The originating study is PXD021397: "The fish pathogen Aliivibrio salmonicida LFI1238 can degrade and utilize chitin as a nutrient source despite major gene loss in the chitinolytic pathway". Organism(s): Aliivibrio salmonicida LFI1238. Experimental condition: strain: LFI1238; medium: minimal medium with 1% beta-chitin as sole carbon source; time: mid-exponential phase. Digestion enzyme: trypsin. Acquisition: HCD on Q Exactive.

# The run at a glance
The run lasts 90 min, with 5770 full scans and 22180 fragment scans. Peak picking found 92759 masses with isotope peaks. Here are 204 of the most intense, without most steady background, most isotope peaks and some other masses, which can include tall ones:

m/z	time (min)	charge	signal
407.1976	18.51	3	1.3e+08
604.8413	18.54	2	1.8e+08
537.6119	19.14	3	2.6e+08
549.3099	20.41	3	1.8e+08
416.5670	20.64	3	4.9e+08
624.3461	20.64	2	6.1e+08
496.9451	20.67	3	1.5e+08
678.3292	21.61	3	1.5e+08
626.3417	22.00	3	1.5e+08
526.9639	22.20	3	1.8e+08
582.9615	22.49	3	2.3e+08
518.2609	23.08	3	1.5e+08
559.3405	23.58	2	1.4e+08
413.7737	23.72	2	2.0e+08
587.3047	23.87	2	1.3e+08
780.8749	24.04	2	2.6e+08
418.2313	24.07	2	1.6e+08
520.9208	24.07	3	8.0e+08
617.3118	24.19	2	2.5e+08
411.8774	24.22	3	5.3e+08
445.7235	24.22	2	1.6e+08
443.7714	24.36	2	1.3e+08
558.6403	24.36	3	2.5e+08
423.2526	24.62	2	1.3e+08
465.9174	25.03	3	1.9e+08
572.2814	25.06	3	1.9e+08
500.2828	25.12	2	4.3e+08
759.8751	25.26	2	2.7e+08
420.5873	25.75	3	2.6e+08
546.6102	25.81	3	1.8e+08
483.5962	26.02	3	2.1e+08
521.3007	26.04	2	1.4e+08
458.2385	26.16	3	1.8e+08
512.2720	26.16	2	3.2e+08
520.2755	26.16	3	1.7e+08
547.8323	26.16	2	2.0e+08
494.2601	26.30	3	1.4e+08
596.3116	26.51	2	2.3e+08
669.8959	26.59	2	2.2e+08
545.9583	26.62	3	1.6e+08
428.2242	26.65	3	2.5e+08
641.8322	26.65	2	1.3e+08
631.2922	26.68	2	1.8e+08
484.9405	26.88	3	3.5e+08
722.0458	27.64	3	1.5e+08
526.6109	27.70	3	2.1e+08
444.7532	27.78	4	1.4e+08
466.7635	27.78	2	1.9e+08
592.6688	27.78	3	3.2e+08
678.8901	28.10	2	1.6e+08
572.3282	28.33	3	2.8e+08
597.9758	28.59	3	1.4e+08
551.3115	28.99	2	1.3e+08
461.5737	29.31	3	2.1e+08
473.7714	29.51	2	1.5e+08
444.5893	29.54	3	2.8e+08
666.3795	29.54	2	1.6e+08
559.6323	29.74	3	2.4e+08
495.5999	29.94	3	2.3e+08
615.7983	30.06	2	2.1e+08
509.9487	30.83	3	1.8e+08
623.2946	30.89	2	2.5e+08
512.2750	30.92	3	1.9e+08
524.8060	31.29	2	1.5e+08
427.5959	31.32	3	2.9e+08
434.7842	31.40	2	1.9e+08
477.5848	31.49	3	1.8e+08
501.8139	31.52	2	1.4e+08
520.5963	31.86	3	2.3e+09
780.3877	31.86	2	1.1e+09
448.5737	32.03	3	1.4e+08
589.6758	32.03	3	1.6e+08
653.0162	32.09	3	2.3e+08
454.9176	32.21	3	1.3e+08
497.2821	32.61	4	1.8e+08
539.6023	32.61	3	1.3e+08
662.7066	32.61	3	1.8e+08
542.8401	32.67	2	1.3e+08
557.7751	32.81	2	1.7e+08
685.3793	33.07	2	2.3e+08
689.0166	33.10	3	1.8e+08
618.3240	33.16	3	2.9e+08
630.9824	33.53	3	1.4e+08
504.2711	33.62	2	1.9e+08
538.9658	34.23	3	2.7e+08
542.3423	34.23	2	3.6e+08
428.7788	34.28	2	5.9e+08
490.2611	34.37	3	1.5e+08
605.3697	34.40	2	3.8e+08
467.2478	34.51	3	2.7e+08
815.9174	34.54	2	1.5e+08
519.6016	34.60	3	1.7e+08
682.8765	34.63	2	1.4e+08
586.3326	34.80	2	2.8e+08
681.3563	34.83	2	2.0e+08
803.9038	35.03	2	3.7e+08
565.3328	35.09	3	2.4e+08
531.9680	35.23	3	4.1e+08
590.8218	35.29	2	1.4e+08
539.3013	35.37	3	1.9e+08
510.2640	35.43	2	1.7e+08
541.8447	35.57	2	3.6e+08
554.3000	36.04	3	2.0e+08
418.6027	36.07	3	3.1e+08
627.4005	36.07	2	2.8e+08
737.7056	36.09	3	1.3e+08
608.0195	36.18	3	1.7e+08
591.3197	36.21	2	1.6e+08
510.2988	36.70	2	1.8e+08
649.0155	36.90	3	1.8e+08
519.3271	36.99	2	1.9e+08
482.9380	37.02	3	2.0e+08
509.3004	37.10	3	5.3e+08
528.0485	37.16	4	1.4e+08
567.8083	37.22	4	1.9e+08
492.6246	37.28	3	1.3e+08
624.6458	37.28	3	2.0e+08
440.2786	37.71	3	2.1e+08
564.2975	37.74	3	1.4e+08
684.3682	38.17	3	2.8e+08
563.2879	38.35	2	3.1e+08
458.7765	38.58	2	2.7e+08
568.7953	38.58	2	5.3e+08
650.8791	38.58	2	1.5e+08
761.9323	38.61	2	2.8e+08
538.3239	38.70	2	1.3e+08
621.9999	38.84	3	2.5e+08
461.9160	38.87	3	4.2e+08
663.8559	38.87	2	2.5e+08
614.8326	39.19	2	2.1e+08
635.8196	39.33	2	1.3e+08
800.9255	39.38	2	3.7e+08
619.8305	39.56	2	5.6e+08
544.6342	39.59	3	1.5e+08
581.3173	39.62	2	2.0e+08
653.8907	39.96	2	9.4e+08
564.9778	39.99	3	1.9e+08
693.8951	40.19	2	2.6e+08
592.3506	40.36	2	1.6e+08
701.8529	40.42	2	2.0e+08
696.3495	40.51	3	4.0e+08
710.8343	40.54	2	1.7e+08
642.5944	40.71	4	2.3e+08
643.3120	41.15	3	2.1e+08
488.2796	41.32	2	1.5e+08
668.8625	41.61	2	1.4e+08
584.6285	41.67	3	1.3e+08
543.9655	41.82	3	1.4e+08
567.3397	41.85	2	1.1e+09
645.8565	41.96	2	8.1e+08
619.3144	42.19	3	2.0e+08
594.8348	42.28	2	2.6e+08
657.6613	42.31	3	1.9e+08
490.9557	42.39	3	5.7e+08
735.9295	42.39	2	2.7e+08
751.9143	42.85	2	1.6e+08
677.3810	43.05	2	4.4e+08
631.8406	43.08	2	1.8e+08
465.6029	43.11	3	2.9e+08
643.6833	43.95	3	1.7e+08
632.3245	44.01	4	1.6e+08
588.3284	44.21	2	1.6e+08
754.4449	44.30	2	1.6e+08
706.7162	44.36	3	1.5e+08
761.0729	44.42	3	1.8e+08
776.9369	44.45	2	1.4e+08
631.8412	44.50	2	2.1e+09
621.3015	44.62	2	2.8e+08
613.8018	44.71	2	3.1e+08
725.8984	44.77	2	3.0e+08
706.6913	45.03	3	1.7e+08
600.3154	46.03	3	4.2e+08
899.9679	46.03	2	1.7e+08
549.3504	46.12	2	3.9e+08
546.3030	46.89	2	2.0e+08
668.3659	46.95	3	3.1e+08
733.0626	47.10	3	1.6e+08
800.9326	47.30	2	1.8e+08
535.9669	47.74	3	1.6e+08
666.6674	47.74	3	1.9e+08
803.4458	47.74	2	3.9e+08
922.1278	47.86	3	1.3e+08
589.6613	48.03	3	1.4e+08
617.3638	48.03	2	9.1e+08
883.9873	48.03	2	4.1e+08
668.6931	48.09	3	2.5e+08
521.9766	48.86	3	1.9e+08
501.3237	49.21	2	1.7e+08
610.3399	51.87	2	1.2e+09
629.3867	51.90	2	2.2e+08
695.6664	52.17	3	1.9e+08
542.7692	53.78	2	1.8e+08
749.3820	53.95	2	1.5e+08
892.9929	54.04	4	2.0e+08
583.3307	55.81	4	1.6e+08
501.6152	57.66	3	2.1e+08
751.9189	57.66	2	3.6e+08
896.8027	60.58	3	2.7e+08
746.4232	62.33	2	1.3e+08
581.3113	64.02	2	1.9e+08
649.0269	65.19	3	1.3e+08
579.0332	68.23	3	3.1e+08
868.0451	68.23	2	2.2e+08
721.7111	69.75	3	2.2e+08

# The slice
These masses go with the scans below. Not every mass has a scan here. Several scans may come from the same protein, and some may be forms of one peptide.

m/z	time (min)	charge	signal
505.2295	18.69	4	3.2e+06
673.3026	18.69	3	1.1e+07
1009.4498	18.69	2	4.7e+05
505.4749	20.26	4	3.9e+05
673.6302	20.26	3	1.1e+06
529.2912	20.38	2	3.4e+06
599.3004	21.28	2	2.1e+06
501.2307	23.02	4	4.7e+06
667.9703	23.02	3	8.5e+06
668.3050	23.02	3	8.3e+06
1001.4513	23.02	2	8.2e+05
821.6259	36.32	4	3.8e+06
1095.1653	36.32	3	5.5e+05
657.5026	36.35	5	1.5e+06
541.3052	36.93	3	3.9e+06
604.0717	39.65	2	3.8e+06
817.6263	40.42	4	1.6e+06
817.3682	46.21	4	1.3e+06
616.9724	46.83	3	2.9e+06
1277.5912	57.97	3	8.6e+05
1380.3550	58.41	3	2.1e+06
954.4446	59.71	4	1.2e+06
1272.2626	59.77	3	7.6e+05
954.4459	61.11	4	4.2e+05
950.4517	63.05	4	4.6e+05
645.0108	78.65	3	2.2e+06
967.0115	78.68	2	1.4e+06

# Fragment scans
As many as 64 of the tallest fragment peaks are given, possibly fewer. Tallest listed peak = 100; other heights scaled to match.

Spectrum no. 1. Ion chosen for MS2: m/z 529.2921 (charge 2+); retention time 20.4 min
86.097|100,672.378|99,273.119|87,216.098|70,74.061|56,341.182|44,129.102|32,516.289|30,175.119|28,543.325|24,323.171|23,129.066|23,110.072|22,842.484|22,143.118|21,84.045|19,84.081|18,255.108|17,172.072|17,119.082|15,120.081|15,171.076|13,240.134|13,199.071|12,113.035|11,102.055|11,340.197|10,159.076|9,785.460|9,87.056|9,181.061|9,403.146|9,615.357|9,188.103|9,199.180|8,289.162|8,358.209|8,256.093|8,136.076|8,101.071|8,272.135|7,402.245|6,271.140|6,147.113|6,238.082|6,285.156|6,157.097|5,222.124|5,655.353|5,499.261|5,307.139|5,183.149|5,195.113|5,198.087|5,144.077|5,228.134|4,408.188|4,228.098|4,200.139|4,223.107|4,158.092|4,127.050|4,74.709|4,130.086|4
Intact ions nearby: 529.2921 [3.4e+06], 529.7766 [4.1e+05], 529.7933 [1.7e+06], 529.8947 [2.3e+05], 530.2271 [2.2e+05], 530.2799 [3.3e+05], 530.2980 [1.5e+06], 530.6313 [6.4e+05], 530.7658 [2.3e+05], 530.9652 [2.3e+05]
Peptide candidates:
1. TNGIGVNLNR | high
Protein: Zinc carboxypeptidase (VSAL_II0079, B6EQ65)
Labelled peaks: 175.12 -> y1, 289.16 -> y2, 402.25 -> y3, 516.29 -> y4, 615.36 -> y5, 672.38 -> y6, 785.46 -> y7, 842.48 -> y8, 216.10 -> b2, 273.12 -> b3, 158.09 -> y1-NH3, 272.14 -> y2-NH3, 499.26 -> y4-NH3, 655.35 -> y6-NH3, 198.09 -> b2-H2O, 199.07 -> b2-NH3, 255.11 -> b3-H2O, 256.09 -> b3-NH3, 74.06 -> a1, 188.10 -> a2, 129.10 -> internal-GV-CO, 144.08 -> internal-NG-CO, 157.10 -> internal-GV, 172.07 -> internal-NG, 200.14 -> internal-NL-CO, 228.13 -> internal-NL, 271.14 -> internal-GVN, 285.16 -> internal-NGI, 86.10 -> imm(L/I), 87.06 -> imm(N)

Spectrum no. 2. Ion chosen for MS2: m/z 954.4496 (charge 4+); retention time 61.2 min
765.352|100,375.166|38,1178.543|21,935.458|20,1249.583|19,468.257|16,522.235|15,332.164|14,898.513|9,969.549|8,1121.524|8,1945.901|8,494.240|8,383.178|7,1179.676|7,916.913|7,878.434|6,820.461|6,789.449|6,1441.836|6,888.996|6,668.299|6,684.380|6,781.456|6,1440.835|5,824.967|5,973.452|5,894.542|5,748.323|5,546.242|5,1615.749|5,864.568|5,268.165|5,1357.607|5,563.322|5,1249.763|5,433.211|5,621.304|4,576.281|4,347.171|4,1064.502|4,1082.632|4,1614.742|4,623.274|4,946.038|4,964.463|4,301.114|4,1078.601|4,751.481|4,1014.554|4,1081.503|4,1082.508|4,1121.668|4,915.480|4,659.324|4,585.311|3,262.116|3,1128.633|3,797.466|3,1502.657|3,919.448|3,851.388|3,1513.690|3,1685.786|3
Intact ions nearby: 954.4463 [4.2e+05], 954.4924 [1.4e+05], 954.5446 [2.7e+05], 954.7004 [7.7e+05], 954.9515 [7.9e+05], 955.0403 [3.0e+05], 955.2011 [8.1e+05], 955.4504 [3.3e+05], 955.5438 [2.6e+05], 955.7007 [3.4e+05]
Peptide candidates:
1. M[Oxidation]LATGVDMFLDIHGDEAIPYNFVAGGEGIPSYNER | fairly high
Protein: Zinc carboxypeptidase (VSAL_II0079, B6EQ65)
Labelled peaks: 668.30 -> y5, 765.35 -> y6, 383.18 -> y6^2, 878.43 -> y7, 935.46 -> y8, 1064.50 -> y9, 1121.52 -> y10, 1178.54 -> y11, 1249.58 -> y12, 332.16 -> b3, 433.21 -> b4, 916.91 -> b17^2, 1945.90 -> b18, 973.45 -> b18^2, 748.32 -> y6-NH3, 268.17 -> b3-CH4SO, 1614.74 -> b15-H2O, 262.12 -> internal-NF, 301.11 -> internal-GGEG, 375.17 -> internal-PYN, 522.24 -> internal-PYNF, 621.30 -> internal-PYNFV, 1615.75 -> b15-H2O+i

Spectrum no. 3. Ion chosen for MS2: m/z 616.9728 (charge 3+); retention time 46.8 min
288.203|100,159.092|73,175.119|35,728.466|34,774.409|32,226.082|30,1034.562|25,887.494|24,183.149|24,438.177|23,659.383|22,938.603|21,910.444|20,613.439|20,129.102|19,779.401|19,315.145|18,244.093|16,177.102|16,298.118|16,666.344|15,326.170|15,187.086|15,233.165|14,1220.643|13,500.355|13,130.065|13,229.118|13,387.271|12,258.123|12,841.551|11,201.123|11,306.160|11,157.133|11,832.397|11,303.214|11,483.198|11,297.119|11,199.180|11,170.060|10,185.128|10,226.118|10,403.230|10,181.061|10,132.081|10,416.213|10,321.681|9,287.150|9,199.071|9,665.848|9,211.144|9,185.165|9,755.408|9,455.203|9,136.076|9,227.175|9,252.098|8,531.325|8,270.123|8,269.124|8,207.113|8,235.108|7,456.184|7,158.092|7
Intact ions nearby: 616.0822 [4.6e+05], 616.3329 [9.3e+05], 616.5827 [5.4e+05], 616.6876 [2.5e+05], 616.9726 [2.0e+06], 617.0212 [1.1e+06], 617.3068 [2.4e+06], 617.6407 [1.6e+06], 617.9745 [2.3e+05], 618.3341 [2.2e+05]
Peptide candidates:
1. ENAWQWFIDQKDLR | high
Protein: Molybdate-binding periplasmic protein ModA (modA, B6ES51)
Labelled peaks: 175.12 -> y1, 288.20 -> y2, 403.23 -> y3, 531.33 -> y4, 659.38 -> y5, 774.41 -> y6, 887.49 -> y7, 1034.56 -> y8, 1220.64 -> y9, 244.09 -> b2, 158.09 -> y1-NH3, 321.68 -> y5-NH3^2, 665.85 -> y10-H2O^2, 666.34 -> y10-NH3^2, 226.08 -> b2-H2O, 297.12 -> b3-H2O, 483.20 -> b4-H2O, 201.12 -> internal-ID-CO, 229.12 -> internal-ID, 258.12 -> internal-AW, 287.15 -> internal-WQ-CO, 315.15 -> internal-WQ, 159.09 -> imm(W)
Probably co-isolated: LVVHSENMPIDLLLVR, 3+, precursor 616.68. Ions: 387.27 -> y3, 500.36 -> y4, 613.44 -> y5, 728.47 -> y6, 779.40 -> b7, 841.55 -> y7, 910.44 -> b8, 938.60 -> y8

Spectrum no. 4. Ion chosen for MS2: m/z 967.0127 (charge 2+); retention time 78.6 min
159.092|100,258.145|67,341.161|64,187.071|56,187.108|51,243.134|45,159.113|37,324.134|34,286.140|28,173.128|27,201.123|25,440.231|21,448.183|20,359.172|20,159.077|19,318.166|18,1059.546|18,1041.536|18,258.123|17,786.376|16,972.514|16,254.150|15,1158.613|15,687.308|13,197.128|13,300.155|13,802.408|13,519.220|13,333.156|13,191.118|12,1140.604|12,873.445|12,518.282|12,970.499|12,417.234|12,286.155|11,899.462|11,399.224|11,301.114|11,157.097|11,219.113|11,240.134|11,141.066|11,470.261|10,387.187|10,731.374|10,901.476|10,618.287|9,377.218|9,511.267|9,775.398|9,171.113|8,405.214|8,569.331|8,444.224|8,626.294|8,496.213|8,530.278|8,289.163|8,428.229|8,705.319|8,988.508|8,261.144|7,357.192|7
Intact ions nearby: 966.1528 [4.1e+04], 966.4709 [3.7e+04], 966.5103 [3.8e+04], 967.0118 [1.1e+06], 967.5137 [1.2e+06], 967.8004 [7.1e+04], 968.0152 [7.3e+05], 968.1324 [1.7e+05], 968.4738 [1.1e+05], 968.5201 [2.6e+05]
Peptide candidates:
1. SVAFGQDVLAAVWATVGEL | fairly high
Protein: Zinc carboxypeptidase (VSAL_II0079, B6EQ65)
Labelled peaks: 261.14 -> y2, 318.17 -> y3, 417.23 -> y4, 518.28 -> y5, 775.40 -> y7, 187.11 -> b2, 258.15 -> b3, 405.21 -> b4, 705.32 -> b7, 988.51 -> b10, 1059.55 -> b11, 1158.61 -> b12, 243.13 -> y2-H2O, 300.16 -> y3-H2O, 399.22 -> y4-H2O, 240.13 -> b3-H2O, 444.22 -> b5-H2O, 687.31 -> b7-H2O, 786.38 -> b8-H2O, 899.46 -> b9-H2O, 970.50 -> b10-H2O, 1041.54 -> b11-H2O, 1140.60 -> b12-H2O, 159.11 -> a2, 377.22 -> a4, 157.10 -> internal-VG, 159.08 -> internal-GE-CO, 171.11 -> internal-VA, 173.13 -> internal-TV-CO, 187.07 -> internal-GE, 191.12 -> internal-AF-CO, 201.12 -> internal-TV, 219.11 -> internal-AF, 258.12 -> internal-WA, 286.14 -> internal-VGE, 286.16 -> internal-VW, 301.11 -> internal-GQD, 333.16 -> internal-FGQ, 341.16 -> internal-WAT-H2O, 357.19 -> internal-AVW, 359.17 -> internal-WAT, 387.19 -> internal-TVGE, 428.23 -> internal-AAVW, 448.18 -> internal-FGQD, 159.09 -> imm(W)

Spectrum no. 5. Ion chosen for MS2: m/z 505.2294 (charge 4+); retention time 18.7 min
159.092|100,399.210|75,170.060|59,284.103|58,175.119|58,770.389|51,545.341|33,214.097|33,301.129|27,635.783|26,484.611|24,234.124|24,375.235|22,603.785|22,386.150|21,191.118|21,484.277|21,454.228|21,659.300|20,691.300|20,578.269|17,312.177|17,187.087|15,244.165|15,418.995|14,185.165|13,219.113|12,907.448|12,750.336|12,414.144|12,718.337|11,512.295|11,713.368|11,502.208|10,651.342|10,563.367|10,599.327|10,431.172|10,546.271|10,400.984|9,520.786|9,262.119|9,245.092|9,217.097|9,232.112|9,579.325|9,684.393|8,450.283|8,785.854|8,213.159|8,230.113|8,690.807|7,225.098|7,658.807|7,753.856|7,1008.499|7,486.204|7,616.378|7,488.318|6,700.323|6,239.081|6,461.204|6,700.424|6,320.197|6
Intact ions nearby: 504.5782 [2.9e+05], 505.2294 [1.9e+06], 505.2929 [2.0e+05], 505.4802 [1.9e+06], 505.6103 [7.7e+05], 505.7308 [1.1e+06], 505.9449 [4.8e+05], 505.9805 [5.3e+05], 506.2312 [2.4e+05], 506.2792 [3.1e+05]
Peptide candidates:
1. WNFATQDM[Oxidation]THGNSLSHR | high
Protein: Large ribosomal subunit protein uL3 (rplC, B6EPS5)
Labelled peaks: 175.12 -> y1, 312.18 -> y2, 399.21 -> y3, 512.30 -> y4, 599.33 -> y5, 713.37 -> y6, 770.39 -> y7, 907.45 -> y8, 454.23 -> y8^2, 1008.50 -> y9, 578.27 -> y10^2, 635.78 -> y11^2, 750.34 -> y13^2, 785.85 -> y14^2, 301.13 -> b2, 546.27 -> y10-CH4SO^2, 603.79 -> y11-CH4SO^2, 690.81 -> y12-H2O^2, 691.30 -> y12-NH3^2, 718.34 -> y13-CH4SO^2, 753.86 -> y14-CH4SO^2, 284.10 -> b2-NH3, 431.17 -> b3-NH3, 502.21 -> b4-NH3, 191.12 -> internal-FA-CO, 219.11 -> internal-FA, 225.10 -> internal-SH, 230.11 -> internal-TQ, 234.12 -> internal-NF-CO, 262.12 -> internal-NF, 386.15 -> internal-M[Oxidation]TH, 159.09 -> imm(W)

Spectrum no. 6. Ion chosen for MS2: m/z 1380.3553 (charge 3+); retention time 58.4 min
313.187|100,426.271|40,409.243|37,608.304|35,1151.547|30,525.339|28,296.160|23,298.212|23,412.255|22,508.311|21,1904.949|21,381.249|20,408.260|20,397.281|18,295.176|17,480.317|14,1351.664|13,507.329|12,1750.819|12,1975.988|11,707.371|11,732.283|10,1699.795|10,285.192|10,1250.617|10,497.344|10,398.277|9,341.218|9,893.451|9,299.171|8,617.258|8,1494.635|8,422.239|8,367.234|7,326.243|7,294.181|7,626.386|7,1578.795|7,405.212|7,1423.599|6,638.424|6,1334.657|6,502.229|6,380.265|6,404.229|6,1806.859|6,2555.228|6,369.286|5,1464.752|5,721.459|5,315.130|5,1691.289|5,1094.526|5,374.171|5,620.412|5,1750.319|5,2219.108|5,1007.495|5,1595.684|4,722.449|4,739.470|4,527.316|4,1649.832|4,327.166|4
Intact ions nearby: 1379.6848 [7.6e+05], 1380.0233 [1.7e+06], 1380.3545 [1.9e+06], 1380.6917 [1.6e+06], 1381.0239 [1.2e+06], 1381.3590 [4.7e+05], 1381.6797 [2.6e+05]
Peptide candidates:
1. QALLVITPEFQDDIGYDKDAPGTANLTVGSNWVGEQFK selected as M+2 | high
Protein: Zinc carboxypeptidase (VSAL_II0079, B6EQ65)
Labelled peaks: 294.18 -> y2, 422.24 -> y3, 608.30 -> y5, 707.37 -> y6, 893.45 -> y7, 1007.50 -> y8, 1094.53 -> y9, 1151.55 -> y10, 1250.62 -> y11, 1351.66 -> y12, 1464.75 -> y13, 1578.80 -> y14, 1649.83 -> y15, 1904.95 -> y18, 1975.99 -> y19, 2219.11 -> y21, 1699.80 -> y31^2, 1750.32 -> y32^2, 1806.86 -> y33^2, 313.19 -> b3, 426.27 -> b4, 525.34 -> b5, 638.42 -> b6, 739.47 -> b7, 404.23 -> y3-H2O, 405.21 -> y3-NH3, 1691.29 -> y31-NH3^2, 295.18 -> b3-H2O, 296.16 -> b3-NH3, 408.26 -> b4-H2O, 409.24 -> b4-NH3, 507.33 -> b5-H2O, 508.31 -> b5-NH3, 620.41 -> b6-H2O, 721.46 -> b7-H2O, 722.45 -> b7-NH3, 285.19 -> a3, 398.28 -> a4, 497.34 -> a5, 298.21 -> internal-ALL, 299.17 -> internal-ANL, 315.13 -> internal-GEQ, 326.24 -> internal-LLV, 327.17 -> internal-APGT, 374.17 -> internal-PEF, 397.28 -> internal-ALLV, 502.23 -> internal-PEFQ, 617.26 -> internal-PEFQD, 732.28 -> internal-PEFQDD, 1750.82 -> y32^2+i

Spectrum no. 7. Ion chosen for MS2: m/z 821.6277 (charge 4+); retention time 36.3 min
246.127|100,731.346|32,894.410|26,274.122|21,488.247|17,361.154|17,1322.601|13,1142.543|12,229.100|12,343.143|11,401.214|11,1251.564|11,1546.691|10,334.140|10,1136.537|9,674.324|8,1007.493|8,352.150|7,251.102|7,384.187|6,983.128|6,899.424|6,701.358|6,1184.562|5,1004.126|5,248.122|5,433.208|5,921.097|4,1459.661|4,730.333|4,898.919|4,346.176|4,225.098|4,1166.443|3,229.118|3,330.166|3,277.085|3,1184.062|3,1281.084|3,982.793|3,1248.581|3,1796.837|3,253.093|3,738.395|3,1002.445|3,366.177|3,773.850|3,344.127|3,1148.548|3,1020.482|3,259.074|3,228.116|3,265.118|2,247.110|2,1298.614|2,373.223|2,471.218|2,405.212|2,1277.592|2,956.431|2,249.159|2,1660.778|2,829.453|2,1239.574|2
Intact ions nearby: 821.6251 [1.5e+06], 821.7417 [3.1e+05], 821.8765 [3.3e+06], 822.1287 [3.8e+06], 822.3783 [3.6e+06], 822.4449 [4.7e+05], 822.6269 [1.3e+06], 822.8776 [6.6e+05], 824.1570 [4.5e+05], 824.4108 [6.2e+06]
Peptide candidates:
1. C[Carbamidomethyl]LSYTVEM[Oxidation]PFKDHISHADELYGWSPER | high
Protein: Zinc carboxypeptidase (VSAL_II0079, B6EQ65)
Labelled peaks: 401.21 -> y3, 488.25 -> y4, 674.32 -> y5, 731.35 -> y6, 366.18 -> y6^2, 894.41 -> y7, 1007.49 -> y8, 1136.54 -> y9, 1251.56 -> y10, 1322.60 -> y11, 1459.66 -> y12, 730.33 -> y12^2, 1546.69 -> y13, 773.85 -> y13^2, 1796.84 -> y15, 898.92 -> y15^2, 956.43 -> y16^2, 1020.48 -> y17^2, 1142.54 -> y19^2, 1004.13 -> y25^3, 274.12 -> b2, 361.15 -> b3, 384.19 -> y3-NH3, 471.22 -> y4-NH3, 343.14 -> b3-H2O, 246.13 -> a2, 225.10 -> internal-SH, 229.12 -> internal-VE, 247.11 -> internal-YT-H2O, 251.10 -> internal-SY, 253.09 -> internal-DH, 259.07 -> internal-EM[Oxidation]-H2O, 265.12 -> internal-YT, 277.09 -> internal-EM[Oxidation], 330.17 -> internal-TVE, 334.14 -> internal-SYT-H2O, 352.15 -> internal-SYT, 373.22 -> internal-PFK, 738.40 -> internal-PFKDHI, 899.42 -> y15^2+i

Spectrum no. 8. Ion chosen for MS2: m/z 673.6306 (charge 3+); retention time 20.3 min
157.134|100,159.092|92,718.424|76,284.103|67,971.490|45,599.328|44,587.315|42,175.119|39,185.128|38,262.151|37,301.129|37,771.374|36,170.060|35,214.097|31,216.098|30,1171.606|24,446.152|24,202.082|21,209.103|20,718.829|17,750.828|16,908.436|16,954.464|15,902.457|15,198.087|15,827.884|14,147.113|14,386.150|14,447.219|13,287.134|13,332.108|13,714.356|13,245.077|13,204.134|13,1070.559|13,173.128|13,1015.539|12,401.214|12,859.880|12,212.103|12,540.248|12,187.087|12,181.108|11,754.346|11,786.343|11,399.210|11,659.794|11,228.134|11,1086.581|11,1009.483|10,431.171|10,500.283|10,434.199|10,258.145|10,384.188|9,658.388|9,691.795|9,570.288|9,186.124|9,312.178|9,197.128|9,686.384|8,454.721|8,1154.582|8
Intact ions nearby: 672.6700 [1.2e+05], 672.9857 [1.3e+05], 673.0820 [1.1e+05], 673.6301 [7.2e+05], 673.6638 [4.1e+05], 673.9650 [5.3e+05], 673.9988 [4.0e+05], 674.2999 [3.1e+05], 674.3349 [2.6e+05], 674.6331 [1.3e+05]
Relative to scan 5, the neutral mass is about 0.98 Da heavier. Shared peaks include scan 5's b2, y1, y2, y3 and y5. Moved by the same mass, divided by the ion's charge: scan 5's y6 to 714.36, y7 to 771.37, y8 to 908.44, y8^2 to 454.72, y9 to 1009.48.
Peptide candidates:
1. WNFATQDM[Oxidation]THGN[Deamidated]SLSHR | high
Protein: Large ribosomal subunit protein uL3 (rplC, B6EPS5)
Labelled peaks: 175.12 -> y1, 312.18 -> y2, 399.21 -> y3, 599.33 -> y5, 714.36 -> y6, 771.37 -> y7, 908.44 -> y8, 454.72 -> y8^2, 1009.48 -> y9, 750.83 -> y13^2, 786.34 -> y14^2, 859.88 -> y15^2, 301.13 -> b2, 754.35 -> y7-NH3, 691.80 -> y12-NH3^2, 718.83 -> y13-CH4SO^2, 827.88 -> y15-CH4SO^2, 284.10 -> b2-NH3, 431.17 -> b3-NH3, 386.15 -> internal-M[Oxidation]TH, 159.09 -> imm(W)

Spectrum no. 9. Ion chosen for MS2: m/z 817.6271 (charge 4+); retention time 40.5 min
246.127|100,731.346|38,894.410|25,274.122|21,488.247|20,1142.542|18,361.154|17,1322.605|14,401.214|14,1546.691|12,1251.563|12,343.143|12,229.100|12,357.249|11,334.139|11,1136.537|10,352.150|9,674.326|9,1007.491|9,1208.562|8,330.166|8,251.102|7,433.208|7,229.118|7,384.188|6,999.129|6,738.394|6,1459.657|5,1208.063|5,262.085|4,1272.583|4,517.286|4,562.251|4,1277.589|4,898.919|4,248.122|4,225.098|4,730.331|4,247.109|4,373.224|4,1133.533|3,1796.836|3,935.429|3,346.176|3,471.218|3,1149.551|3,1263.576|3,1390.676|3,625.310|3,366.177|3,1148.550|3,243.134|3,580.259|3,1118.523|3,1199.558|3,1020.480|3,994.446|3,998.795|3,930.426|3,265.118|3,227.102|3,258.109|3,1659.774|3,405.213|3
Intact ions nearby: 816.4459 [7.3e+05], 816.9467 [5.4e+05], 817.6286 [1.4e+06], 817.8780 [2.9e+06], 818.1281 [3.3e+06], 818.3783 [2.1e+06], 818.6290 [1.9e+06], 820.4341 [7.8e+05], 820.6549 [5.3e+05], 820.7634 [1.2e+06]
Compared with scan 7, the neutral mass is about 16.00 Da lighter. The peaks in common include that scan's y11, y12, y12^2, y13, y15, y15^2, y17^2 and y19^2. Shifted by that mass, divided by the ion's charge: scan 7's y25^3 to 998.80.
Peptide candidates:
1. C[Carbamidomethyl]LSYTVEMPFKDHISHADELYGWSPER | high
Protein: Zinc carboxypeptidase (VSAL_II0079, B6EQ65)
Labelled peaks: 401.21 -> y3, 488.25 -> y4, 674.33 -> y5, 731.35 -> y6, 366.18 -> y6^2, 894.41 -> y7, 1007.49 -> y8, 1136.54 -> y9, 1251.56 -> y10, 1322.61 -> y11, 1459.66 -> y12, 730.33 -> y12^2, 1546.69 -> y13, 1659.77 -> y14, 1796.84 -> y15, 898.92 -> y15^2, 1020.48 -> y17^2, 1142.54 -> y19^2, 1208.06 -> y20^2, 1272.58 -> y21^2, 998.80 -> y25^3, 274.12 -> b2, 361.15 -> b3, 384.19 -> y3-NH3, 471.22 -> y4-NH3, 1118.52 -> y9-H2O, 1133.53 -> y19-H2O^2, 1199.56 -> y20-NH3^2, 1263.58 -> y21-H2O^2, 343.14 -> b3-H2O, 246.13 -> a2, 225.10 -> internal-SH, 227.10 -> internal-PE, 229.10 -> internal-MP, 229.12 -> internal-VE, 243.13 -> internal-EL, 247.11 -> internal-YT-H2O, 251.10 -> internal-SY, 265.12 -> internal-YT, 330.17 -> internal-TVE, 334.14 -> internal-SYT-H2O, 352.15 -> internal-SYT, 373.22 -> internal-PFK, 625.31 -> internal-PFKDH, 738.39 -> internal-PFKDHI, 999.13 -> y25^3+i, 1208.56 -> y20^2+i

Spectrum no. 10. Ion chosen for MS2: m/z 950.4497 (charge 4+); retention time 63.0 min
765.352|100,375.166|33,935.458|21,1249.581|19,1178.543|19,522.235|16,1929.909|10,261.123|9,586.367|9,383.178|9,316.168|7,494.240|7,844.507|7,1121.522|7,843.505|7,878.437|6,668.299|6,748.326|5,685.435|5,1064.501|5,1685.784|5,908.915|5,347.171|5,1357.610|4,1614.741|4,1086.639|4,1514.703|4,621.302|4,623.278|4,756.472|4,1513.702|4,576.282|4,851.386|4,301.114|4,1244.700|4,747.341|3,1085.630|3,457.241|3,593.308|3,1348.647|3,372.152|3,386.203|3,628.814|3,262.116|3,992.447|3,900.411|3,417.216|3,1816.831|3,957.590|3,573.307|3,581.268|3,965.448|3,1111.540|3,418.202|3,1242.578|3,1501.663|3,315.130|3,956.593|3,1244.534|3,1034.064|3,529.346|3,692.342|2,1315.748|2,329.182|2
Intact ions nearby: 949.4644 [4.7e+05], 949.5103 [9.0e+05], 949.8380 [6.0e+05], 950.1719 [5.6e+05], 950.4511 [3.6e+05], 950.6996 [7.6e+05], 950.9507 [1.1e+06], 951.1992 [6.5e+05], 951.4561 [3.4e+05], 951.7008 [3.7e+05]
Relative to scan 2, the neutral mass is about 16.00 Da lighter. The peaks in common include that scan's y6, y6^2, y7, y8, y9, y10, y11 and y12. Moved by the same mass, divided by the ion's charge: that scan's b3 to 316.17, b4 to 417.22, b17^2 to 908.92, b18 to 1929.91, b18^2 to 965.45.
Peptide candidates:
1. MLATGVDMFLDIHGDEAIPYNFVAGGEGIPSYNER | fairly high
Protein: Zinc carboxypeptidase (VSAL_II0079, B6EQ65)
Labelled peaks: 418.20 -> y3, 581.27 -> y4, 668.30 -> y5, 765.35 -> y6, 383.18 -> y6^2, 878.44 -> y7, 935.46 -> y8, 1064.50 -> y9, 1121.52 -> y10, 1178.54 -> y11, 1249.58 -> y12, 1348.65 -> y13, 316.17 -> b3, 417.22 -> b4, 573.31 -> b6, 1816.83 -> b17, 908.92 -> b17^2, 1929.91 -> b18, 965.45 -> b18^2, 747.34 -> y6-H2O, 748.33 -> y6-NH3, 261.12 -> internal-PY, 262.12 -> internal-NF, 301.11 -> internal-GGEG, 315.13 -> internal-AGGE, 329.18 -> internal-ATGV, 375.17 -> internal-PYN, 522.24 -> internal-PYNF, 621.30 -> internal-PYNFV, 692.34 -> internal-PYNFVA

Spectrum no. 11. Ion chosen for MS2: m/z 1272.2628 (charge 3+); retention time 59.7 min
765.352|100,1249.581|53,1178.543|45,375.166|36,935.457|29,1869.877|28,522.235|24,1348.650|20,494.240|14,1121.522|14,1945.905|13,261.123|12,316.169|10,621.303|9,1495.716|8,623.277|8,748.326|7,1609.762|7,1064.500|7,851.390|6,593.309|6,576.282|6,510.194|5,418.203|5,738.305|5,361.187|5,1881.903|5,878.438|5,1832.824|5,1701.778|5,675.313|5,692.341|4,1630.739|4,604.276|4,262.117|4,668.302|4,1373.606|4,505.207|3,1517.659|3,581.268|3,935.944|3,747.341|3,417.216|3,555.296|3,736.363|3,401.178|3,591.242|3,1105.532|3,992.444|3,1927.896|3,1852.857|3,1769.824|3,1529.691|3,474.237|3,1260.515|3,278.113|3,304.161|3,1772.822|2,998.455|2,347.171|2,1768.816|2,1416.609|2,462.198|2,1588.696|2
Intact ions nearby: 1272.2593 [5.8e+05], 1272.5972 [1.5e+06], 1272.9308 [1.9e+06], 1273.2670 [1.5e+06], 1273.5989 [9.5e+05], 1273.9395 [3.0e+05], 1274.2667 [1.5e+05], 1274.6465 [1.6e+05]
The same neutral mass as scan 2, in a different charge state. A modification may sit on another residue here, which would move the fragments between the two sites. The peaks in common include scan 2's y5, y6, y7, y8, y9, y10, y11 and y12.
Peptide candidates:
1. MLATGVDM[Oxidation]FLDIHGDEAIPYNFVAGGEGIPSYNER | high
Protein: Zinc carboxypeptidase (VSAL_II0079, B6EQ65)
Labelled peaks: 304.16 -> y2, 418.20 -> y3, 581.27 -> y4, 668.30 -> y5, 765.35 -> y6, 878.44 -> y7, 935.46 -> y8, 1064.50 -> y9, 1121.52 -> y10, 1178.54 -> y11, 1249.58 -> y12, 1348.65 -> y13, 1495.72 -> y14, 1609.76 -> y15, 1772.82 -> y16, 1869.88 -> y17, 316.17 -> b3, 417.22 -> b4, 474.24 -> b5, 1832.82 -> b17, 1945.91 -> b18, 401.18 -> y3-NH3, 747.34 -> y6-H2O, 748.33 -> y6-NH3, 1852.86 -> y17-NH3, 555.30 -> b6-H2O, 1768.82 -> b17-CH4SO, 1881.90 -> b18-CH4SO, 1927.90 -> b18-H2O, 261.12 -> internal-PY, 262.12 -> internal-NF, 278.11 -> internal-YN, 361.19 -> internal-NFV, 375.17 -> internal-PYN, 462.20 -> internal-PSYN, 522.24 -> internal-PYNF, 591.24 -> internal-PSYNE, 621.30 -> internal-PYNFV, 692.34 -> internal-PYNFVA, 1769.82 -> b17-CH4SO+i

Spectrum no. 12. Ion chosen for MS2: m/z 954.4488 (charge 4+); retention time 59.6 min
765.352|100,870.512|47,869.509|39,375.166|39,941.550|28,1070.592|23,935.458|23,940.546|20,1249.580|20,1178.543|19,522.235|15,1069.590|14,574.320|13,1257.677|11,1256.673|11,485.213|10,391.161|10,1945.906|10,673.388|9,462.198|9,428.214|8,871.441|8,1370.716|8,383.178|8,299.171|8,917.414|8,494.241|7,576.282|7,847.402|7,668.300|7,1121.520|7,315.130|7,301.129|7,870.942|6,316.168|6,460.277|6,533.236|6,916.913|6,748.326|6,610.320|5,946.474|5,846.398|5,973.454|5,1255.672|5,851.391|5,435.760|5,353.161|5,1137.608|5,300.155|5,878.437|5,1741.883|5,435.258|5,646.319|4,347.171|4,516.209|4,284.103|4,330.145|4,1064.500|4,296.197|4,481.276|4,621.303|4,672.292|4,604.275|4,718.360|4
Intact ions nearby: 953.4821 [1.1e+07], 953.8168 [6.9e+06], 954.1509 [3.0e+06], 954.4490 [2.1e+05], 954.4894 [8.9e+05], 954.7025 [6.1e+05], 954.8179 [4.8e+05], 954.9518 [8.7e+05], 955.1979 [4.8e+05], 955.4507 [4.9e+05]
Same neutral mass as scan 11, in a different charge state and at about the same time. The peaks in common include that scan's y5, y6, y7, y8, y9, y10, y11 and y12.
Peptide candidates:
1. MLATGVDM[Oxidation]FLDIHGDEAIPYNFVAGGEGIPSYNER | fairly high
Protein: Zinc carboxypeptidase (VSAL_II0079, B6EQ65)
Labelled peaks: 668.30 -> y5, 765.35 -> y6, 383.18 -> y6^2, 878.44 -> y7, 935.46 -> y8, 1064.50 -> y9, 1121.52 -> y10, 1178.54 -> y11, 1249.58 -> y12, 316.17 -> b3, 916.91 -> b17^2, 1945.91 -> b18, 973.45 -> b18^2, 748.33 -> y6-NH3, 300.16 -> internal-EGI, 315.13 -> internal-AGGE, 375.17 -> internal-PYN, 462.20 -> internal-PSYN, 522.24 -> internal-PYNF, 621.30 -> internal-PYNFV, 917.41 -> b17^2+i

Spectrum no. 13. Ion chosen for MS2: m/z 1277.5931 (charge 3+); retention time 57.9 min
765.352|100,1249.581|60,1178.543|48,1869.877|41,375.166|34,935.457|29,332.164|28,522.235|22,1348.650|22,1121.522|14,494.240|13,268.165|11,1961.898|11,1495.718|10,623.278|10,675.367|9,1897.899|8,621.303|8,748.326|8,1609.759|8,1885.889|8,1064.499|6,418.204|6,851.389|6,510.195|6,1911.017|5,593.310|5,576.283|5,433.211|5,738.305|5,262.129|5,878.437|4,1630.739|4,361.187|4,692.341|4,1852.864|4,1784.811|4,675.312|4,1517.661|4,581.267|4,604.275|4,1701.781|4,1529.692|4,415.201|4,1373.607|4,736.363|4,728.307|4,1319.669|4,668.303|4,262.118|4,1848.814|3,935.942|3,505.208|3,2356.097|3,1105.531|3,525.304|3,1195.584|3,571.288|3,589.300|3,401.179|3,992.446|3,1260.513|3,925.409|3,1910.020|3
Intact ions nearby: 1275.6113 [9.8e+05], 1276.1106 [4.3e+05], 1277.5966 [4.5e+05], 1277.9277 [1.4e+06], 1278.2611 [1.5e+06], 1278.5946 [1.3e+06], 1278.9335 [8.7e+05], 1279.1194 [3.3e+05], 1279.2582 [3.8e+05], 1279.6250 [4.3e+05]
Relative to scan 2, this peptide measures about 15.99 Da heavier. Recurring here: scan 2's y5, y6, y7, y8, y9, y10, y11 and y12. Moved by the same mass: scan 2's b18 to 1961.90.
Peptide candidates:
1. M[Oxidation]LATGVDM[Oxidation]FLDIHGDEAIPYNFVAGGEGIPSYNER | high
Protein: Zinc carboxypeptidase (VSAL_II0079, B6EQ65)
Labelled peaks: 418.20 -> y3, 581.27 -> y4, 668.30 -> y5, 765.35 -> y6, 878.44 -> y7, 935.46 -> y8, 1064.50 -> y9, 1121.52 -> y10, 1178.54 -> y11, 1249.58 -> y12, 1348.65 -> y13, 1495.72 -> y14, 1609.76 -> y15, 1869.88 -> y17, 332.16 -> b3, 433.21 -> b4, 589.30 -> b6, 1848.81 -> b17, 1961.90 -> b18, 401.18 -> y3-NH3, 748.33 -> y6-NH3, 1852.86 -> y17-NH3, 268.17 -> b3-CH4SO, 415.20 -> b4-H2O, 525.30 -> b6-CH4SO, 571.29 -> b6-H2O, 1784.81 -> b17-CH4SO, 1897.90 -> b18-CH4SO, 262.12 -> internal-NF, 361.19 -> internal-NFV, 375.17 -> internal-PYN, 522.24 -> internal-PYNF, 621.30 -> internal-PYNFV, 692.34 -> internal-PYNFVA

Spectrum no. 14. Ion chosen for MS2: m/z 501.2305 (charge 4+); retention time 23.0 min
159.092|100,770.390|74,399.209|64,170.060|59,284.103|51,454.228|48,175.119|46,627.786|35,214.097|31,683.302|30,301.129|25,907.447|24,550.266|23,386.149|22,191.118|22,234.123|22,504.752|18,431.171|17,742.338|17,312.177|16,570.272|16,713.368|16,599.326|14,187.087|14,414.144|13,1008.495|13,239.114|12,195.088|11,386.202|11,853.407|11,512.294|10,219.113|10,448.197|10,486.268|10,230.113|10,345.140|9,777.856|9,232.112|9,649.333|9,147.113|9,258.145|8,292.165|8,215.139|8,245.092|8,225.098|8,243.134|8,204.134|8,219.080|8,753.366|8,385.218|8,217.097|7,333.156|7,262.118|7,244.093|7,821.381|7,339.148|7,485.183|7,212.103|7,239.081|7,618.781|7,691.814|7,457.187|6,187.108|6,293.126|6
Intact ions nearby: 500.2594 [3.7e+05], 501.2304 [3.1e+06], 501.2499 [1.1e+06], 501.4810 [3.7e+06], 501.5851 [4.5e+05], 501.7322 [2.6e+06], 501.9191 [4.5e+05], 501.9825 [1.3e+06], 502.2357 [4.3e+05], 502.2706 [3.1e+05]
Against scan 5, the neutral mass is about 16.00 Da lighter. Recurring here: that scan's y3, y4, y5, y6, y7, y8, y8^2 and y9. Moved by the same mass, divided by the ion's charge: scan 5's y10^2 to 570.27, y11^2 to 627.79, y13^2 to 742.34, y14^2 to 777.86.
Peptide candidates:
1. WNFATQDMTHGNSLSHR | high
Protein: Large ribosomal subunit protein uL3 (rplC, B6EPS5)
Labelled peaks: 175.12 -> y1, 312.18 -> y2, 399.21 -> y3, 512.29 -> y4, 599.33 -> y5, 713.37 -> y6, 770.39 -> y7, 907.45 -> y8, 454.23 -> y8^2, 1008.50 -> y9, 504.75 -> y9^2, 570.27 -> y10^2, 627.79 -> y11^2, 691.81 -> y12^2, 742.34 -> y13^2, 777.86 -> y14^2, 301.13 -> b2, 448.20 -> b3, 753.37 -> y7-NH3, 618.78 -> y11-H2O^2, 683.30 -> y12-NH3^2, 284.10 -> b2-NH3, 431.17 -> b3-NH3, 191.12 -> internal-FA-CO, 195.09 -> internal-HG, 212.10 -> internal-TQ-H2O, 219.11 -> internal-FA, 225.10 -> internal-SH, 230.11 -> internal-TQ, 234.12 -> internal-NF-CO, 239.11 -> internal-TH, 244.09 -> internal-QD, 262.12 -> internal-NF, 333.16 -> internal-NFA, 345.14 -> internal-TQD, 485.18 -> internal-DMTH, 159.09 -> imm(W)

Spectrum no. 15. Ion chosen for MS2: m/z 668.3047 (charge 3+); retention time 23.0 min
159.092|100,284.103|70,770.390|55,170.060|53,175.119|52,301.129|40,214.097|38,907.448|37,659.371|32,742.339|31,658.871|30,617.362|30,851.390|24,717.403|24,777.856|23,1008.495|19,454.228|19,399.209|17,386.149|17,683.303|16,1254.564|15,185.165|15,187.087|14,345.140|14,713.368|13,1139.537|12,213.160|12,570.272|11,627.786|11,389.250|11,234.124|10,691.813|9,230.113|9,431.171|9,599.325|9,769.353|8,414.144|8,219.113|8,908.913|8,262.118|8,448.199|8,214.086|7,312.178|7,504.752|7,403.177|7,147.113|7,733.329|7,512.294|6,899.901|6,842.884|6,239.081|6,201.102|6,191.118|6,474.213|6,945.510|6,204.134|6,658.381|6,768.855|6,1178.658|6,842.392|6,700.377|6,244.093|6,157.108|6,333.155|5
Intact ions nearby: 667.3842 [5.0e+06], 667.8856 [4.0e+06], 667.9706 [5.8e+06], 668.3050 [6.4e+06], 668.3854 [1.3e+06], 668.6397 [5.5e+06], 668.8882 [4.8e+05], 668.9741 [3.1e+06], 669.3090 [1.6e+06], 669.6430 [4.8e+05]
Peptide candidates:
1. WNFATQDMTHGNSLSHR selected as M+1 | high
Protein: Large ribosomal subunit protein uL3 (rplC, B6EPS5)
Labelled peaks: 175.12 -> y1, 312.18 -> y2, 399.21 -> y3, 512.29 -> y4, 599.33 -> y5, 713.37 -> y6, 770.39 -> y7, 907.45 -> y8, 454.23 -> y8^2, 1008.50 -> y9, 504.75 -> y9^2, 1139.54 -> y10, 570.27 -> y10^2, 1254.56 -> y11, 627.79 -> y11^2, 691.81 -> y12^2, 742.34 -> y13^2, 777.86 -> y14^2, 851.39 -> y15^2, 301.13 -> b2, 448.20 -> b3, 157.11 -> y1-H2O, 683.30 -> y12-NH3^2, 733.33 -> y13-H2O^2, 768.86 -> y14-H2O^2, 842.39 -> y15-H2O^2, 842.88 -> y15-NH3^2, 899.90 -> y16-NH3^2, 284.10 -> b2-NH3, 431.17 -> b3-NH3, 191.12 -> internal-FA-CO, 219.11 -> internal-FA, 230.11 -> internal-TQ, 234.12 -> internal-NF-CO, 244.09 -> internal-QD, 262.12 -> internal-NF, 333.16 -> internal-NFA, 345.14 -> internal-TQD, 159.09 -> imm(W), 769.35 -> y14-H2O^2+i

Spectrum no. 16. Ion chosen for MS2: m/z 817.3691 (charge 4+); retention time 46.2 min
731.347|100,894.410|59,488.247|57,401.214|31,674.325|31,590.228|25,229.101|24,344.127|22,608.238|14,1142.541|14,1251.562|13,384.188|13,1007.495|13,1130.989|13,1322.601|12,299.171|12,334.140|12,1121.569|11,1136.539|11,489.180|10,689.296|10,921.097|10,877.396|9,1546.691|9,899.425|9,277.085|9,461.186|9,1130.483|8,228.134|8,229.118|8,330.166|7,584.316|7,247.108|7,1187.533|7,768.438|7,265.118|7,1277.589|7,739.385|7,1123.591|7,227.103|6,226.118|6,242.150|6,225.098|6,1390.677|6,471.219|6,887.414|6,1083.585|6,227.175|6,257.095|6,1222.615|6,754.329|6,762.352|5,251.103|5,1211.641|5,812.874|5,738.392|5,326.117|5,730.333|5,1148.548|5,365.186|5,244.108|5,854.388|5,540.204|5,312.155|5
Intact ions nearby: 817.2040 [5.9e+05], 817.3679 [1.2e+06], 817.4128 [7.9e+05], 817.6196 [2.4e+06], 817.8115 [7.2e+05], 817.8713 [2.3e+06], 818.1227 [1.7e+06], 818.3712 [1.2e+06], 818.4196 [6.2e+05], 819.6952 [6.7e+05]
Compared with scan 7, this peptide measures about 17.03 Da lighter. Recurring here: that scan's y7, y8, y9, y10, y11, y12^2, y13 and y19^2. Shifted by that mass: that scan's b2 to 257.10, b3 to 344.13.
Peptide candidates:
1. C[Pyro-carbamidomethyl]LSYTVEM[Oxidation]PFKDHISHADELYGWSPER | medium
Protein: Zinc carboxypeptidase (VSAL_II0079, B6EQ65), if the peptide is right
Labelled peaks: 401.21 -> y3, 488.25 -> y4, 674.33 -> y5, 731.35 -> y6, 894.41 -> y7, 1007.50 -> y8, 1136.54 -> y9, 1251.56 -> y10, 1322.60 -> y11, 730.33 -> y12^2, 1546.69 -> y13, 1142.54 -> y19^2, 257.10 -> b2, 344.13 -> b3, 608.24 -> b5, 1130.48 -> b19^2, 384.19 -> y3-NH3, 471.22 -> y4-NH3, 326.12 -> b3-H2O, 489.18 -> b4-H2O, 590.23 -> b5-H2O, 689.30 -> b6-H2O, 229.10 -> a2, 812.87 -> prec-H2O^4, 225.10 -> internal-SH, 227.10 -> internal-PE, 229.12 -> internal-VE, 244.11 -> internal-GW, 247.11 -> internal-YT-H2O, 251.10 -> internal-SY, 265.12 -> internal-YT, 277.09 -> internal-EM[Oxidation], 312.16 -> internal-TVE-H2O, 330.17 -> internal-TVE, 738.39 -> internal-PFKDHI, 1130.99 -> b19^2+i

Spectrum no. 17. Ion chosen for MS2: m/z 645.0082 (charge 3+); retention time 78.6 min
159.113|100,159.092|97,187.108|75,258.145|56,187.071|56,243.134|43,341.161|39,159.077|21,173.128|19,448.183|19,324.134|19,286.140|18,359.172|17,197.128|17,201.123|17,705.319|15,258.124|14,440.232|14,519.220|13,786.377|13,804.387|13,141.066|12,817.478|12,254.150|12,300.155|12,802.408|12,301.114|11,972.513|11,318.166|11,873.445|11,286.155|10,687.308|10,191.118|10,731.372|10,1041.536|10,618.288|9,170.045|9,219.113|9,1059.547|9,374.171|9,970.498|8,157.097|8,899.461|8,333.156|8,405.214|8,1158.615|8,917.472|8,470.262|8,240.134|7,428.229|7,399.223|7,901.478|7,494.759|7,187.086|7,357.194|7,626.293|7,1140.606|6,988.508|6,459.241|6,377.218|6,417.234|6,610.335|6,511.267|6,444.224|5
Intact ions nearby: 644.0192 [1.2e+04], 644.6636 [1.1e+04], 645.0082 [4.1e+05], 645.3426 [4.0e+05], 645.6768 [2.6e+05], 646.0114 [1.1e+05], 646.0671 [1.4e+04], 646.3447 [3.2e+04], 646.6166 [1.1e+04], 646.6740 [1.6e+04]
The same neutral mass as scan 4, at another charge and at about the same time. The peaks in common include that scan's b3, b4, b7, b10, b11, b12, y3 and y4.
Peptide candidates:
1. SVAFGQDVLAAVWATVGEL | high
Protein: Zinc carboxypeptidase (VSAL_II0079, B6EQ65)
Labelled peaks: 318.17 -> y3, 417.23 -> y4, 187.11 -> b2, 258.15 -> b3, 405.21 -> b4, 705.32 -> b7, 804.39 -> b8, 917.47 -> b9, 988.51 -> b10, 1059.55 -> b11, 1158.62 -> b12, 243.13 -> y2-H2O, 300.16 -> y3-H2O, 399.22 -> y4-H2O, 240.13 -> b3-H2O, 444.22 -> b5-H2O, 687.31 -> b7-H2O, 786.38 -> b8-H2O, 899.46 -> b9-H2O, 970.50 -> b10-H2O, 1041.54 -> b11-H2O, 1140.61 -> b12-H2O, 159.11 -> a2, 377.22 -> a4, 157.10 -> internal-VG, 159.08 -> internal-GE-CO, 173.13 -> internal-TV-CO, 187.07 -> internal-GE, 191.12 -> internal-AF-CO, 201.12 -> internal-TV, 219.11 -> internal-AF, 258.12 -> internal-WA, 286.14 -> internal-VGE, 286.16 -> internal-VW, 301.11 -> internal-GQD, 333.16 -> internal-FGQ, 341.16 -> internal-WAT-H2O, 357.19 -> internal-AVW, 359.17 -> internal-WAT, 428.23 -> internal-AAVW, 448.18 -> internal-FGQD, 159.09 -> imm(W)

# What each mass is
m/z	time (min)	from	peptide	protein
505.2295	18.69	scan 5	WNFATQDM[Oxidation]THGNSLSHR	rplC
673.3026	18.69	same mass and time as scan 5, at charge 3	WNFATQDM[Oxidation]THGNSLSHR	rplC
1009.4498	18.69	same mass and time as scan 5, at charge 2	WNFATQDM[Oxidation]THGNSLSHR	rplC
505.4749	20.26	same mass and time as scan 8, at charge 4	WNFATQDM[Oxidation]THGN[Deamidated]SLSHR	rplC
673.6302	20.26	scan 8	WNFATQDM[Oxidation]THGN[Deamidated]SLSHR	rplC
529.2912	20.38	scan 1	TNGIGVNLNR	Zinc carboxypeptidase (B6EQ65)
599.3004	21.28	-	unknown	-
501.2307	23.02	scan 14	WNFATQDMTHGNSLSHR	rplC
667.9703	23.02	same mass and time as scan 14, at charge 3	WNFATQDMTHGNSLSHR	rplC
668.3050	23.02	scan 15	WNFATQDMTHGNSLSHR selected as M+1	rplC
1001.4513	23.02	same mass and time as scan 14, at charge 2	WNFATQDMTHGNSLSHR	rplC
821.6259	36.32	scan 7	C[Carbamidomethyl]LSYTVEM[Oxidation]PFKDHISHADELYGWSPER	Zinc carboxypeptidase (B6EQ65)
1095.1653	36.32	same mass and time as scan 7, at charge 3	C[Carbamidomethyl]LSYTVEM[Oxidation]PFKDHISHADELYGWSPER	Zinc carboxypeptidase (B6EQ65)
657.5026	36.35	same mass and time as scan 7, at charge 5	C[Carbamidomethyl]LSYTVEM[Oxidation]PFKDHISHADELYGWSPER	Zinc carboxypeptidase (B6EQ65)
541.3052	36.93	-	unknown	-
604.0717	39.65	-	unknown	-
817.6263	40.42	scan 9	C[Carbamidomethyl]LSYTVEMPFKDHISHADELYGWSPER	Zinc carboxypeptidase (B6EQ65)
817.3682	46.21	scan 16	C[Pyro-carbamidomethyl]LSYTVEM[Oxidation]PFKDHISHADELYGWSPER (uncertain)	Zinc carboxypeptidase (B6EQ65), if the peptide is right
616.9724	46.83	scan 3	ENAWQWFIDQKDLR	modA
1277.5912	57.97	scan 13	M[Oxidation]LATGVDM[Oxidation]FLDIHGDEAIPYNFVAGGEGIPSYNER	Zinc carboxypeptidase (B6EQ65)
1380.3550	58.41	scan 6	QALLVITPEFQDDIGYDKDAPGTANLTVGSNWVGEQFK selected as M+2	Zinc carboxypeptidase (B6EQ65)
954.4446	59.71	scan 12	MLATGVDM[Oxidation]FLDIHGDEAIPYNFVAGGEGIPSYNER	Zinc carboxypeptidase (B6EQ65)
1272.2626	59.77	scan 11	MLATGVDM[Oxidation]FLDIHGDEAIPYNFVAGGEGIPSYNER	Zinc carboxypeptidase (B6EQ65)
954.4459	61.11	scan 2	M[Oxidation]LATGVDMFLDIHGDEAIPYNFVAGGEGIPSYNER	Zinc carboxypeptidase (B6EQ65)
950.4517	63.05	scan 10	MLATGVDMFLDIHGDEAIPYNFVAGGEGIPSYNER	Zinc carboxypeptidase (B6EQ65)
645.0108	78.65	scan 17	SVAFGQDVLAAVWATVGEL	Zinc carboxypeptidase (B6EQ65)
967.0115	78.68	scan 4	SVAFGQDVLAAVWATVGEL	Zinc carboxypeptidase (B6EQ65)

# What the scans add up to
- Scans 1, 2, 4, 6, 7, 9, 10, 11, 12, 13 and 17: 5 peptides of Zinc carboxypeptidase (VSAL_II0079, B6EQ65). These scans cover residues 218-227, 247-281 and 291-374 of its 374 residues. Scan 16 may belong here too.